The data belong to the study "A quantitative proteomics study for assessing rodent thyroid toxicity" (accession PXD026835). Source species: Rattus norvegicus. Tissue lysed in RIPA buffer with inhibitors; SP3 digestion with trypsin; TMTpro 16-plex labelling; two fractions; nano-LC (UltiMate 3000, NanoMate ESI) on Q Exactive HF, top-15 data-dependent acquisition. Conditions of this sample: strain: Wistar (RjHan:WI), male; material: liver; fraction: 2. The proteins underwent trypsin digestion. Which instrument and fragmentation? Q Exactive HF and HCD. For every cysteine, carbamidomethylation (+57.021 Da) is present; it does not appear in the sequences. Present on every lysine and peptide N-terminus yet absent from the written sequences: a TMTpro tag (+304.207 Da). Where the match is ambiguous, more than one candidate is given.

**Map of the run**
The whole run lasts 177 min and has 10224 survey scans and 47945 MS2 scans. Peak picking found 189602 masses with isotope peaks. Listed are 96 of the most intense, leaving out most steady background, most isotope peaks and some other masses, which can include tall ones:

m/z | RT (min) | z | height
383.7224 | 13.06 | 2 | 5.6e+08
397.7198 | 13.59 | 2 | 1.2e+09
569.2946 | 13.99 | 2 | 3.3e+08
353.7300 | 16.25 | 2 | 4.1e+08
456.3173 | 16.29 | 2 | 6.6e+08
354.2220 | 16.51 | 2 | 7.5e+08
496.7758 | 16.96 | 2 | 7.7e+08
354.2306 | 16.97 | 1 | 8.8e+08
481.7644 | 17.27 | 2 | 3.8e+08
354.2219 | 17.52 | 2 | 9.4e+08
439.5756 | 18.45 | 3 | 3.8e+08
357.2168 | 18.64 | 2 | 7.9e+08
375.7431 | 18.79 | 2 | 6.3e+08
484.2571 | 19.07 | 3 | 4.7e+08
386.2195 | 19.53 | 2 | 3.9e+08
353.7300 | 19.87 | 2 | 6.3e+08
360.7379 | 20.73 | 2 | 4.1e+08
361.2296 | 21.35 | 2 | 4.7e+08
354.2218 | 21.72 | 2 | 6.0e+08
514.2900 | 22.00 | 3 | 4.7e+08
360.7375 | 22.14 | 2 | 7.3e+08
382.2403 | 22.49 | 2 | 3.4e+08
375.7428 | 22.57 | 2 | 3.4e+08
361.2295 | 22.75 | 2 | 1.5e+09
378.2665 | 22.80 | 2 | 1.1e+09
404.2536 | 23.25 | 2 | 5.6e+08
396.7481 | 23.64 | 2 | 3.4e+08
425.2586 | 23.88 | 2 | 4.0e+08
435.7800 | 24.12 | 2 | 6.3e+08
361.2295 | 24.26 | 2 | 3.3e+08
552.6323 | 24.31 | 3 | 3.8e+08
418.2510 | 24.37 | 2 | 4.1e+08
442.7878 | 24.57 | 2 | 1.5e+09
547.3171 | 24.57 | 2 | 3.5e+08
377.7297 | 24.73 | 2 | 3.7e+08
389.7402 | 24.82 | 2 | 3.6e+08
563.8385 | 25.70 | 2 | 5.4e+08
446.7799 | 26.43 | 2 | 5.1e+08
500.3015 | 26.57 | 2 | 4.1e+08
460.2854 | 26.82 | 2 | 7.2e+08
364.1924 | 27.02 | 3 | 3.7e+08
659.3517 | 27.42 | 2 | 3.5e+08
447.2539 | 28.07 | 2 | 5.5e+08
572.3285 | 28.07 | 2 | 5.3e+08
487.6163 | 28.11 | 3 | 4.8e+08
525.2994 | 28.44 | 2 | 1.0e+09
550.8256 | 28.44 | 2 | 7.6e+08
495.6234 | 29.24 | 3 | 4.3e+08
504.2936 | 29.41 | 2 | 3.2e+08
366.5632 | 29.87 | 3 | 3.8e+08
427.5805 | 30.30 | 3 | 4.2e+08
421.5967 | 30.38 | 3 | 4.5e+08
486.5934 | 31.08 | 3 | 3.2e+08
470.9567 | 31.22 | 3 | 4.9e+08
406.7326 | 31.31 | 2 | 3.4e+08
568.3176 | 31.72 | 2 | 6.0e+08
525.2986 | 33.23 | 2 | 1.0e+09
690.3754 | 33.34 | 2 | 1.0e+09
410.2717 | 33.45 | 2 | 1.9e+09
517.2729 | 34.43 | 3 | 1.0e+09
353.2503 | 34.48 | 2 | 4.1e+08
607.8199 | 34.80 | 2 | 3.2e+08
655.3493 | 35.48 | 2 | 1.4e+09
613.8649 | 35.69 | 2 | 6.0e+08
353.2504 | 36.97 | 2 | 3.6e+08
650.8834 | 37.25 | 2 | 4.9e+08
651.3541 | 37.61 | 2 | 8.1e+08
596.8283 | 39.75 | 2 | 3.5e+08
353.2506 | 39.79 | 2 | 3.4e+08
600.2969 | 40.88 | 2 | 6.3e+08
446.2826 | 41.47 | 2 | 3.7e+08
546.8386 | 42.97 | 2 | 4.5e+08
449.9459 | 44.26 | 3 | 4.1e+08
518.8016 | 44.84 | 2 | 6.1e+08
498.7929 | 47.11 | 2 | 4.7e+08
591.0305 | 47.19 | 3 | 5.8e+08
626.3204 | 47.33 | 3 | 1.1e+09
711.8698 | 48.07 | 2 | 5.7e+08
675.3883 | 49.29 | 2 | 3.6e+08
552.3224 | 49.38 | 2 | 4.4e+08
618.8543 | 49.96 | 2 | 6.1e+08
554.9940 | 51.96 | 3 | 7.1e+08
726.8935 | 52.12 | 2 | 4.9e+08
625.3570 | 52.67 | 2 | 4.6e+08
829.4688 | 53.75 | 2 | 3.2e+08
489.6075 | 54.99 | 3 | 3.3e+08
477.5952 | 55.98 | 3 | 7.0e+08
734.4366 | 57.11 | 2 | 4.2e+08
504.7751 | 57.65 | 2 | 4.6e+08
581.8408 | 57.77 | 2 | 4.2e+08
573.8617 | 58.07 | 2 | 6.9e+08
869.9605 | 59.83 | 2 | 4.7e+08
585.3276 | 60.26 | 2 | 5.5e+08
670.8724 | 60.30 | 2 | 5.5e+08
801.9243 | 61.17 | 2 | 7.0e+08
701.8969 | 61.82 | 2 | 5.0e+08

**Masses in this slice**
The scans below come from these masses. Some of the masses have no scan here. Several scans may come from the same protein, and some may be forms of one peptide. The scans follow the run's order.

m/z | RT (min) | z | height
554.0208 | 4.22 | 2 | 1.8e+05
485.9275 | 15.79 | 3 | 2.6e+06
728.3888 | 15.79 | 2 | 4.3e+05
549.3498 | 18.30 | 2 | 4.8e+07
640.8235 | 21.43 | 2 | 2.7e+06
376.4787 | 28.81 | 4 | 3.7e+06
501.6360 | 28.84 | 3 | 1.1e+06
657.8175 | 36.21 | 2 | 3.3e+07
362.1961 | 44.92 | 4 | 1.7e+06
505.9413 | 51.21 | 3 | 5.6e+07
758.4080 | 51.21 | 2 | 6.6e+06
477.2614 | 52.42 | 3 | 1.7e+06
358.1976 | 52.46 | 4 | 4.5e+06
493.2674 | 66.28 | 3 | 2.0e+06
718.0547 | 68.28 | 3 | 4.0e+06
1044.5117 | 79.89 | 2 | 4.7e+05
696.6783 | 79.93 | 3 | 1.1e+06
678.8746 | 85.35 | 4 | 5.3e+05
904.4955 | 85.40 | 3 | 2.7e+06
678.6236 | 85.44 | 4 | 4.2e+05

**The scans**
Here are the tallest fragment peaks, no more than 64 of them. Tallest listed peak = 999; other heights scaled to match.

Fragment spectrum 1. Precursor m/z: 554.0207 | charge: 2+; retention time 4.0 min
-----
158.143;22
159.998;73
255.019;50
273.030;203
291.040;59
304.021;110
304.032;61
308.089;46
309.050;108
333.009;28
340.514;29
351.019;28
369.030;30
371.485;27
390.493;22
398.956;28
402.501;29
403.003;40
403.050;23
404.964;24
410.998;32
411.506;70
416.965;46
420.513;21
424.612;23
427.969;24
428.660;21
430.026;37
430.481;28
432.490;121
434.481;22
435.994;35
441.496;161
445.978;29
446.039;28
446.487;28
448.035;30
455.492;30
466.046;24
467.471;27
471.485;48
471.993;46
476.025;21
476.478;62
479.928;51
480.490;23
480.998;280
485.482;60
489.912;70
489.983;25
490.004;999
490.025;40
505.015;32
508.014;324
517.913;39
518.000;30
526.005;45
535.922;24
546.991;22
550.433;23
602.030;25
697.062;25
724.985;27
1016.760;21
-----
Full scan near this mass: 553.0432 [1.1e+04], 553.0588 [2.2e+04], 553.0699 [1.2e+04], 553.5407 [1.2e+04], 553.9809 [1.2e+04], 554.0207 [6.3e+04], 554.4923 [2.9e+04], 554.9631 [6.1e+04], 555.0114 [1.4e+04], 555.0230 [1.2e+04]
Annotated peaks: no ion series assigned
Interpretation: unidentified

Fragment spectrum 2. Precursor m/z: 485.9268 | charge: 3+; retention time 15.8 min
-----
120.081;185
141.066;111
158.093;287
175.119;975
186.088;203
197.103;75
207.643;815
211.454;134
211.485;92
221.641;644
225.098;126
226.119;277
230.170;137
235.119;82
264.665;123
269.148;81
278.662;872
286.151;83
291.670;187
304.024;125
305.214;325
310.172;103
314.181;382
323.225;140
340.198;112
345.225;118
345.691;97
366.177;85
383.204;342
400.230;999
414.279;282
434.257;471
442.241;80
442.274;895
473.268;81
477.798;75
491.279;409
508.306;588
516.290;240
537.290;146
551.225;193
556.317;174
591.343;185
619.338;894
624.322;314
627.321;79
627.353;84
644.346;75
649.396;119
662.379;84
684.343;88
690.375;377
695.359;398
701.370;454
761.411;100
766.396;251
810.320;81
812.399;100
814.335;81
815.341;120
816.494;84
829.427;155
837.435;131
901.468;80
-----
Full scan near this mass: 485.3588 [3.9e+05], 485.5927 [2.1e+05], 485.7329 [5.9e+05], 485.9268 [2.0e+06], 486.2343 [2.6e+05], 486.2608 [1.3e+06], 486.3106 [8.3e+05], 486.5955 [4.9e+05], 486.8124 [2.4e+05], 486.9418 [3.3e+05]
Annotated peaks:
175.119  y1
400.230  y3
537.290  y4
269.148  y4++
624.322  y5
695.359  y6
766.396  y7
837.435  y8
434.257  b1
491.279  b2
619.338  b3
690.375  b4
761.411  b5
158.093  y1-NH3
286.151  y2-NH3
383.204  y3-NH3
473.268  b2-H2O
901.468  b7-H2O
591.343  a3
662.379  a4
186.088  internal-GQ
197.103  internal-SH-CO
225.098  internal-SH
226.119  internal-PQ
235.119  internal-HP
305.214  tag ion
Interpretation: EGQAAASHPQR
Match probability: 99%
From: Endoplasmic reticulum metallopeptidase 1 (Ermp1, Q6UPR8)

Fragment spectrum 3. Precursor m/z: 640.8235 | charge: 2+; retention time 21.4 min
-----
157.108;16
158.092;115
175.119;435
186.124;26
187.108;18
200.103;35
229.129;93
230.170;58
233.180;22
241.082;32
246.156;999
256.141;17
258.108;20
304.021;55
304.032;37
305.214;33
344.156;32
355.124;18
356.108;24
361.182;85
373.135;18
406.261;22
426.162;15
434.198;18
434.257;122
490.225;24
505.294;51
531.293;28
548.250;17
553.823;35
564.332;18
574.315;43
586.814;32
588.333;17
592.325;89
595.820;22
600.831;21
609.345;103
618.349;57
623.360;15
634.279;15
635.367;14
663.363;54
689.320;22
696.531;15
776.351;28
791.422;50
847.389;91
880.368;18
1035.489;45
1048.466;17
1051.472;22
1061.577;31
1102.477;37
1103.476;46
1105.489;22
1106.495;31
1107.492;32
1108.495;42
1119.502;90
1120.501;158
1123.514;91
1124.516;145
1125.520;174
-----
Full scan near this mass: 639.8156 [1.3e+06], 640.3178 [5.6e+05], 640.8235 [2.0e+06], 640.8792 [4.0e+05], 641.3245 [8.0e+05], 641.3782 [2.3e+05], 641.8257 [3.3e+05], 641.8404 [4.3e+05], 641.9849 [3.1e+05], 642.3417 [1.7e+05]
Annotated peaks:
175.119  y1
246.156  y2
361.182  y3
490.225  y4
689.320  y6
776.351  y7
847.389  y8
434.257  b1
505.294  b2
592.325  b3
663.363  b4
791.422  b5
1035.489  b7
157.108  y1-H2O
158.092  y1-NH3
229.129  y2-NH3
344.156  y3-NH3
574.315  b3-H2O
406.261  a1
564.332  a3
635.367  a4
200.103  internal-AQ
258.108  internal-QE
355.124  internal-QED-H2O
373.135  internal-QED
305.214  tag ion
Interpretation: EASAQEDAR
Match probability: 99%
From: Endoplasmic reticulum metallopeptidase 1 (Ermp1, Q6UPR8)

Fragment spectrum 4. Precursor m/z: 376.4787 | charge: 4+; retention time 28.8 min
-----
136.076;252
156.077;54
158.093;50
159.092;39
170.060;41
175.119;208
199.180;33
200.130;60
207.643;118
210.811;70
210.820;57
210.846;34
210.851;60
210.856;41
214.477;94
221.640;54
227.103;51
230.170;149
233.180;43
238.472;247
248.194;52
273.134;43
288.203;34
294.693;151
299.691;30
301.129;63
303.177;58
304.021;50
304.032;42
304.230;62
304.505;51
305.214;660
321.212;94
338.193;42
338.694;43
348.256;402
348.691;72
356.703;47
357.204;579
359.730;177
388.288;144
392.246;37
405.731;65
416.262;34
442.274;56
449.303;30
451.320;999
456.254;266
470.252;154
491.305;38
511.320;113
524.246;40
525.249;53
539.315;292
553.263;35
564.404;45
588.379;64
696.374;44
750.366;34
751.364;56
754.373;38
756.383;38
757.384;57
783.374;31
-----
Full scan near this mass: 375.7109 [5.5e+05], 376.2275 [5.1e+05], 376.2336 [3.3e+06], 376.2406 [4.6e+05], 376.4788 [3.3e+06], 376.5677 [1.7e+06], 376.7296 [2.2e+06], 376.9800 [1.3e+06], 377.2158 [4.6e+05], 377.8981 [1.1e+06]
Annotated peaks:
451.320  y1
564.404  y2
442.274  b1
221.640  b1++
299.691  b2++
200.130  b2+++
357.204  b3++
238.472  b3+++
405.731  b4++
470.252  b5++
696.374  b3-NH3
348.691  b3-NH3++
305.214  tag ion
Interpretation: HRDPELK
Match probability: 99%
From: DnaJ homolog subfamily C member 11 (Dnajc11, A6IUF7)

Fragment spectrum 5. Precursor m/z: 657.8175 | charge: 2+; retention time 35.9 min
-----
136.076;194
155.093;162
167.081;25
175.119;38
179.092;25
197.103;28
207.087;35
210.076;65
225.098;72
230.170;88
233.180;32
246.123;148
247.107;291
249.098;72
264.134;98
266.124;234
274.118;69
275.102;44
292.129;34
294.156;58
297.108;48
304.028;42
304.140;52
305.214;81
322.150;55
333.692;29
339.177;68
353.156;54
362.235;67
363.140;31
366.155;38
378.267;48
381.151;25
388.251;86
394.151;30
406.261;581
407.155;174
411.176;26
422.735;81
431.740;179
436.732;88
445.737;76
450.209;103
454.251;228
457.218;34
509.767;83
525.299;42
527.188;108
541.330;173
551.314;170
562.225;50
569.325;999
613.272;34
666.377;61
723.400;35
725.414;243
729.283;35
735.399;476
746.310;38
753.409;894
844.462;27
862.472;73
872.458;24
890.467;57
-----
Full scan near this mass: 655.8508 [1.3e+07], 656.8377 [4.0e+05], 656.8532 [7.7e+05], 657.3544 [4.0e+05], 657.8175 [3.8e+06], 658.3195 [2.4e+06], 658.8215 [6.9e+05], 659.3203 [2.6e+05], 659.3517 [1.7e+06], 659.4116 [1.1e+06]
Annotated peaks:
297.108  y2
562.225  y4
746.310  y6
406.261  b1
569.325  b2
666.377  b3
753.409  b4
890.467  b5
445.737  b5++
509.767  b6++
407.155  y3-H2O
729.283  y6-NH3
551.314  b2-H2O
735.399  b4-H2O
872.458  b5-H2O
436.732  b5-H2O++
378.267  a1
541.330  a2
725.414  a4
862.472  a5
197.103  internal-SH-CO
207.087  internal-SH-H2O
225.098  internal-SH
264.134  internal-QY-CO
266.124  internal-HQ
292.129  internal-QY
304.140  internal-PSH-H2O
322.150  internal-PSH
353.156  internal-SHQ
450.209  internal-PSHQ
613.272  internal-PSHQY
136.076  imm. Y
305.214  tag ion
Interpretation: TYPSHQYD
Match probability: 99%
From: Biliverdin reductase B (Flavin reductase (NADPH)) (Predicted), isoform CRA_c (Blvrb_predicted, A6J9C7)

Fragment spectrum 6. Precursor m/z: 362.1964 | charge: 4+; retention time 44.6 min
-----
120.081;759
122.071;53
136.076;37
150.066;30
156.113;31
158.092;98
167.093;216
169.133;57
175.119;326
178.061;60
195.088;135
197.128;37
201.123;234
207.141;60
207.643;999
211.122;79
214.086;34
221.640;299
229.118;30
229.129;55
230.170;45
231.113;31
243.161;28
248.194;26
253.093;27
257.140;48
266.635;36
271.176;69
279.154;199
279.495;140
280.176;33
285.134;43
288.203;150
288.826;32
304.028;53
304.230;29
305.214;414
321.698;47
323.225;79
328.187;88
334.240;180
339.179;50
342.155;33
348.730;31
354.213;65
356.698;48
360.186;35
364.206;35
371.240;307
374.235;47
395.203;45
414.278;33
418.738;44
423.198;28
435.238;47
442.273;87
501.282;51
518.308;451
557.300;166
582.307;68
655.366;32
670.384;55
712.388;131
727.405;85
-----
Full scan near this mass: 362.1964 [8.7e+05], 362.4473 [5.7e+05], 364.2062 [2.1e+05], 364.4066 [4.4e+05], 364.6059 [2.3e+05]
Annotated peaks:
175.119  y1
288.203  y2
435.238  y3
582.307  y4
360.186  y5++
442.273  b1
221.640  b1++
557.300  b2
279.154  b2++
670.384  b3
727.405  b4
364.206  b4++
288.826  b5+++
158.092  y1-NH3
271.176  y2-NH3
371.240  y3-CH4SO
518.308  y4-CH4SO
655.366  y5-CH4SO
328.187  y5-CH4SO++
712.388  y6-CH4SO
414.278  a1
342.155  internal-GHF
423.198  internal-DLGH
120.081  imm. F
305.214  tag ion
Interpretation: HDLGHFM(ox)LR
Match probability: 99%
From: Biliverdin reductase B (Flavin reductase (NADPH)) (Predicted), isoform CRA_c (Blvrb_predicted, A6J9C7)

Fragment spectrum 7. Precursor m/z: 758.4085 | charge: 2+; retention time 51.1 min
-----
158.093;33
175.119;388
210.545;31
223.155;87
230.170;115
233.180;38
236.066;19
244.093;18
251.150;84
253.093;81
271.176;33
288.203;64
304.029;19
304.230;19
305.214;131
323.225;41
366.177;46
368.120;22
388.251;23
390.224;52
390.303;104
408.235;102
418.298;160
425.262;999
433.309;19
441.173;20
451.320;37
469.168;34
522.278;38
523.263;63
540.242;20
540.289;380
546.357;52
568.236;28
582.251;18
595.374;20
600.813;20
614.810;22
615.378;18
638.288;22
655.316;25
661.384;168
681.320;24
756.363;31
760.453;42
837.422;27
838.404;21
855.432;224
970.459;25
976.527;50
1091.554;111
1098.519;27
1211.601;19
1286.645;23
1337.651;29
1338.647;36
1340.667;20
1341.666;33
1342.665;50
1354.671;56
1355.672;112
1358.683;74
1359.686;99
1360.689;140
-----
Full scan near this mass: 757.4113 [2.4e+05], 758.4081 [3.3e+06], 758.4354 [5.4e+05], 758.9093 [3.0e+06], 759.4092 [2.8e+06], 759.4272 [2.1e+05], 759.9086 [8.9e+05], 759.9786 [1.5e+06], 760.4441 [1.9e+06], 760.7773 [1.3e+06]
Annotated peaks:
175.119  y1
288.203  y2
425.262  y3
540.289  y4
655.316  y5
756.363  y6
855.432  y7
970.459  y8
1098.519  y9
418.298  b1
546.357  b2
661.384  b3
760.453  b4
976.527  b6
1091.554  b7
614.810  b8++
158.093  y1-NH3
271.176  y2-NH3
408.235  y3-NH3
522.278  y4-H2O
523.263  y4-NH3
638.288  y5-NH3
837.422  y7-H2O
838.404  y7-NH3
390.303  a1
223.155  internal-HI-CO
244.093  internal-QD
251.150  internal-HI
253.093  internal-DH
366.177  internal-DHI
368.120  internal-DDH
469.168  internal-TDDH
305.214  tag ion
Interpretation: LQDVTDDHIR
Match probability: 99%
From: Biliverdin reductase B (Flavin reductase (NADPH)) (Predicted), isoform CRA_c (Blvrb_predicted, A6J9C7)

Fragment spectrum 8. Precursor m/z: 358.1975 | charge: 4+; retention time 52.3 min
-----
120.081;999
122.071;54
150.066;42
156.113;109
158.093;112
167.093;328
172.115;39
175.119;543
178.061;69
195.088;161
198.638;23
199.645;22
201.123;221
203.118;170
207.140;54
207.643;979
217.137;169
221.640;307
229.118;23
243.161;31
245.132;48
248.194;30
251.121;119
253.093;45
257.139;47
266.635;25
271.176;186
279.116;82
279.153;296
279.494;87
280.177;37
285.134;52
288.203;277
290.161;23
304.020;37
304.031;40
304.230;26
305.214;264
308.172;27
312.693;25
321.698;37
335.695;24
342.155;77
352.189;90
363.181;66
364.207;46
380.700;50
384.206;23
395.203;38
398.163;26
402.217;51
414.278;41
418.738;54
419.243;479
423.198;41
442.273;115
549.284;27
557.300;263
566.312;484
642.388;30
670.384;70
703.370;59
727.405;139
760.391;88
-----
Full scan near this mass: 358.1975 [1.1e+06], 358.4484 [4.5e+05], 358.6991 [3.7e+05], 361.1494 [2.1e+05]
Compared with scan 6, the neutral mass is about 16.00 Da lighter. The peaks in common include that scan's b1++, b2, b2++, b3, b4, b4++, y1 and y2. Shifted by that mass, divided by the ion's charge: scan 6's y3 to 419.243, y4 to 566.312, y5++ to 352.189.
Annotated peaks:
175.119  y1
288.203  y2
419.243  y3
566.312  y4
703.370  y5
352.189  y5++
760.391  y6
380.700  y6++
442.273  b1
221.640  b1++
557.300  b2
279.153  b2++
670.384  b3
335.695  b3++
727.405  b4
364.207  b4++
158.093  y1-NH3
271.176  y2-NH3
402.217  y3-NH3
549.284  y4-NH3
414.278  a1
642.388  a3
167.093  internal-GH-CO
195.088  internal-GH
201.123  internal-DL-CO
217.137  internal-ML-CO
229.118  internal-DL
245.132  internal-ML
251.121  internal-FM-CO
257.139  internal-HF-CO
279.116  internal-FM
285.134  internal-HF
308.172  internal-LGH
342.155  internal-GHF
423.198  internal-DLGH
120.081  imm. F
305.214  tag ion
Interpretation: HDLGHFMLR
Match probability: 99%
From: Biliverdin reductase B (Flavin reductase (NADPH)) (Predicted), isoform CRA_c (Blvrb_predicted, A6J9C7)

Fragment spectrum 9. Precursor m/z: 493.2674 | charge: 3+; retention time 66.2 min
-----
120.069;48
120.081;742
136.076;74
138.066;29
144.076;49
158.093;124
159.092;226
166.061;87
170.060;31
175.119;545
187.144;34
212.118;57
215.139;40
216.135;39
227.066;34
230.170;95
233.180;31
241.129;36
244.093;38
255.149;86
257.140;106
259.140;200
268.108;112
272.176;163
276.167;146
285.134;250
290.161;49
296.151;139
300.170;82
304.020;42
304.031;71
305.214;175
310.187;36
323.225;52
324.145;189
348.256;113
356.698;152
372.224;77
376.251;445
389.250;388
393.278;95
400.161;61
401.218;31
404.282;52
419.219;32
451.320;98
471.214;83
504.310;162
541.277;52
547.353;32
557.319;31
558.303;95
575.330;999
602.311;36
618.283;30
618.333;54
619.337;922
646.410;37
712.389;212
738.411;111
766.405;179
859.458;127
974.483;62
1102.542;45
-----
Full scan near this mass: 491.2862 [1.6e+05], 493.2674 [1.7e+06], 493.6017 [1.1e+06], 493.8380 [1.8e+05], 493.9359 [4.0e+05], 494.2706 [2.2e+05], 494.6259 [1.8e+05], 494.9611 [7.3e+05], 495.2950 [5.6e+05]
Annotated peaks:
175.119  y1
276.167  y2
389.250  y3
575.330  y4
712.389  y5
356.698  y5++
859.458  y6
974.483  y7
1102.542  y8
376.251  b1
504.310  b2
619.337  b3
766.405  b4
158.093  y1-NH3
259.140  y2-NH3
372.224  y3-NH3
557.319  y4-H2O
558.303  y4-NH3
602.311  b3-NH3
348.256  a1
738.411  a4
187.144  internal-LT-CO
215.139  internal-LT
244.093  internal-QD
257.140  internal-FH-CO
272.176  internal-WL-CO
285.134  internal-FH
296.151  internal-HW-CO
300.170  internal-WL
324.145  internal-HW
400.161  internal-DFH
401.218  internal-WLT
471.214  internal-FHW
120.081  imm. F
159.092  imm. W
305.214  tag ion
Interpretation: AQDFHWLTR
Match probability: 99%
From: 2-hydroxyacyl-CoA lyase 1 (Hacl1, Q8CHM7)

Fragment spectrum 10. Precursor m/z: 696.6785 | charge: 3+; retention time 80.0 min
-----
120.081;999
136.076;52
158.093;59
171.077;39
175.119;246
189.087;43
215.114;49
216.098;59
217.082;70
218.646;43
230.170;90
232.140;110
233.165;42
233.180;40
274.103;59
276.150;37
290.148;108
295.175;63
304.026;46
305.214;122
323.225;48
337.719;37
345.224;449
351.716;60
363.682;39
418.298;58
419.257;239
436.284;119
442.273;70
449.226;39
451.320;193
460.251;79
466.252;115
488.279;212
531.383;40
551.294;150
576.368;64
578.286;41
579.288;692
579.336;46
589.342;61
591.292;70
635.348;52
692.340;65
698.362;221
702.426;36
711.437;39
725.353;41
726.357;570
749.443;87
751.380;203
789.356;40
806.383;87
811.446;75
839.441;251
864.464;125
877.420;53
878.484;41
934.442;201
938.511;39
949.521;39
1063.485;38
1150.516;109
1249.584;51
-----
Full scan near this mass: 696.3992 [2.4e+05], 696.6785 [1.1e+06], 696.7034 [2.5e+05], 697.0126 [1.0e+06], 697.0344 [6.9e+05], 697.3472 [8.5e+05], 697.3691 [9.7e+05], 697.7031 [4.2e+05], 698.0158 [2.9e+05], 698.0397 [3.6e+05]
Annotated peaks:
175.119  y1
232.140  y2
345.224  y3
460.251  y4
591.292  y5
692.340  y6
806.383  y7
877.420  y8
934.442  y9
1063.485  y10
1150.516  y11
1249.584  y12
419.257  b1
579.288  b2
726.357  b3
839.441  b4
938.511  b5
158.093  y1-NH3
215.114  y2-NH3
789.356  y7-NH3
551.294  a2
698.362  a3
811.446  a4
189.087  internal-SE-CO
216.098  internal-NT
217.082  internal-SE
274.103  internal-SEG
120.081  imm. F
305.214  tag ion
Interpretation: NCFIVSEGANTMDIGR
Match probability: 99%
From: 2-hydroxyacyl-CoA lyase 1 (Hacl1, Q8CHM7)
Likely co-fragmented peptide: ESTELFEAEGILPGHR [z=3] - y4 466.252, y5 579.336, y7 749.443, b4 751.380, b5 864.464, y8 878.484, y9 949.521

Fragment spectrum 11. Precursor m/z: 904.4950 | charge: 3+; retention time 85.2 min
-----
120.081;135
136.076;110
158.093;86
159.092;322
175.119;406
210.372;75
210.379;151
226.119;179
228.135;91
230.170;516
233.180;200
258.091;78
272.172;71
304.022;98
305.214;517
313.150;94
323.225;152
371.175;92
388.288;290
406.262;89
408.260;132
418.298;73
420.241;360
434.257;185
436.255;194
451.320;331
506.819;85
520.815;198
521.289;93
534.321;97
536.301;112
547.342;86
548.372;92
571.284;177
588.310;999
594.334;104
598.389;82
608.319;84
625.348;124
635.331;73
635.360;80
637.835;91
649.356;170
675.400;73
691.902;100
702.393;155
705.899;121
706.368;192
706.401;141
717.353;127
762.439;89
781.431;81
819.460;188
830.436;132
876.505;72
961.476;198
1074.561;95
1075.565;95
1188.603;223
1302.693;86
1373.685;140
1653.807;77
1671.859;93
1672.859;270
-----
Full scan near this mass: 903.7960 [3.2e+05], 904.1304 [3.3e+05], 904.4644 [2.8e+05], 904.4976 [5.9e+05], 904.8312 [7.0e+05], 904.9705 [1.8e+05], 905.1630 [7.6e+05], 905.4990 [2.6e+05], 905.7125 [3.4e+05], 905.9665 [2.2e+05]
Annotated peaks:
175.119  y1
588.310  y5
717.353  y6
830.436  y7
961.476  y8
1074.561  y9
1188.603  y10
1671.859  y14
420.241  b1
521.289  b2
608.319  b3
520.815  b4++
649.356  b6++
705.899  b7++
762.439  b8++
819.460  b9++
158.093  y1-NH3
571.284  y5-NH3
313.150  internal-PQS
371.175  internal-PCL
305.214  tag ion
706.401  b7++ isotope
1075.565  y9 isotope
Interpretation: DTSKPCLINIMIEPQSTR
Match probability: 99%
From: 2-hydroxyacyl-CoA lyase 1 (Hacl1, Q8CHM7)

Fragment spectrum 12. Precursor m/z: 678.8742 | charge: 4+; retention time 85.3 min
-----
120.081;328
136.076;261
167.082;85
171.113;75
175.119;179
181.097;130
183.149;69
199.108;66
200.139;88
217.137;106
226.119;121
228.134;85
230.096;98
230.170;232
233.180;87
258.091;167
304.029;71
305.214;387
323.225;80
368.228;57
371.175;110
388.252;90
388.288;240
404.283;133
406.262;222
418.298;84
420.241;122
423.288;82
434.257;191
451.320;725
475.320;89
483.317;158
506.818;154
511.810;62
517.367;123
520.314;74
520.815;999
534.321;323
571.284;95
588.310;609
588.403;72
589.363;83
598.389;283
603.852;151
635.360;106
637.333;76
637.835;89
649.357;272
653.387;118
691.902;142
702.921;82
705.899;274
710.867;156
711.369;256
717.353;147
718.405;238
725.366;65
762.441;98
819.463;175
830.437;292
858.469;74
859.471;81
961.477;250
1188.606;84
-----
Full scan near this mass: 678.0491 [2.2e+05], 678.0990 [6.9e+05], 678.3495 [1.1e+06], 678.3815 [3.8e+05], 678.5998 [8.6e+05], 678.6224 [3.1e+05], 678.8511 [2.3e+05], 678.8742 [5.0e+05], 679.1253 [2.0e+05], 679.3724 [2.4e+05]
Annotated peaks:
175.119  y1
588.310  y5
717.353  y6
830.437  y7
961.477  y8
1188.606  y10
420.241  b1
520.815  b4++
649.357  b6++
705.899  b7++
762.441  b8++
819.463  b9++
571.284  y5-NH3
511.810  b4-H2O++
371.175  internal-PCL
305.214  tag ion
Interpretation: DTSKPCLINIMIEPQSTR isolated at M+1
Match probability: 99%
From: 2-hydroxyacyl-CoA lyase 1 (Hacl1, Q8CHM7)

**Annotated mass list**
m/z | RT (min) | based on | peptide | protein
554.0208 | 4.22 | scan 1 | unassigned | -
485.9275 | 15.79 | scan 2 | EGQAAASHPQR | Ermp1
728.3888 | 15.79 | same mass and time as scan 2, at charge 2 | EGQAAASHPQR | Ermp1
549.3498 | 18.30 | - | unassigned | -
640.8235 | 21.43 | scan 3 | EASAQEDAR | Ermp1
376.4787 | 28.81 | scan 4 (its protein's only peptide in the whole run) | HRDPELK | Dnajc11 (rests on one peptide)
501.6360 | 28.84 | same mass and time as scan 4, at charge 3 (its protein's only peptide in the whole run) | HRDPELK | Dnajc11 (rests on one peptide)
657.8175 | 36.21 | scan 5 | TYPSHQYD | Biliverdin reductase B (Flavin reductase (NADPH)) (Predicted), isoform CRA_c (A6J9C7)
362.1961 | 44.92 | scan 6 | HDLGHFM(ox)LR | Biliverdin reductase B (Flavin reductase (NADPH)) (Predicted), isoform CRA_c (A6J9C7)
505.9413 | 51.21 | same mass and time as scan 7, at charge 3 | LQDVTDDHIR | Biliverdin reductase B (Flavin reductase (NADPH)) (Predicted), isoform CRA_c (A6J9C7)
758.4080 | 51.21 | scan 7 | LQDVTDDHIR | Biliverdin reductase B (Flavin reductase (NADPH)) (Predicted), isoform CRA_c (A6J9C7)
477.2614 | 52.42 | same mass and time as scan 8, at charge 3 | HDLGHFMLR | Biliverdin reductase B (Flavin reductase (NADPH)) (Predicted), isoform CRA_c (A6J9C7)
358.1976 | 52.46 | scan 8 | HDLGHFMLR | Biliverdin reductase B (Flavin reductase (NADPH)) (Predicted), isoform CRA_c (A6J9C7)
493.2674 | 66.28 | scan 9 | AQDFHWLTR | Hacl1
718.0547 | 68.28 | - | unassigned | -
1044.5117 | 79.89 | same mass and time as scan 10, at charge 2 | NCFIVSEGANTMDIGR | Hacl1
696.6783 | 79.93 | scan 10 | NCFIVSEGANTMDIGR | Hacl1
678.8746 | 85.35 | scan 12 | DTSKPCLINIMIEPQSTR isolated at M+1 | Hacl1
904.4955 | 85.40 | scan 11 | DTSKPCLINIMIEPQSTR | Hacl1
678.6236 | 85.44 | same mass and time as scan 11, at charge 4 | DTSKPCLINIMIEPQSTR | Hacl1

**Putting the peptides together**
- Scans 2 and 3: 2 peptides of Endoplasmic reticulum metallopeptidase 1 (Ermp1, Q6UPR8). These scans cover residues 21-40 of its 898 residues.
- Scans 5, 6, 7 and 8: 3 peptides of Biliverdin reductase B (Flavin reductase (NADPH)) (Predicted), isoform CRA_c (Blvrb_predicted, A6J9C7). These scans cover residues 95-104, 149-157 and 169-176 of its 176 residues.
- Scans 9, 10, 11 and 12: 3 peptides of 2-hydroxyacyl-CoA lyase 1 (Hacl1, Q8CHM7). These scans cover residues 394-409, 551-568 and 570-578 of its 581 residues.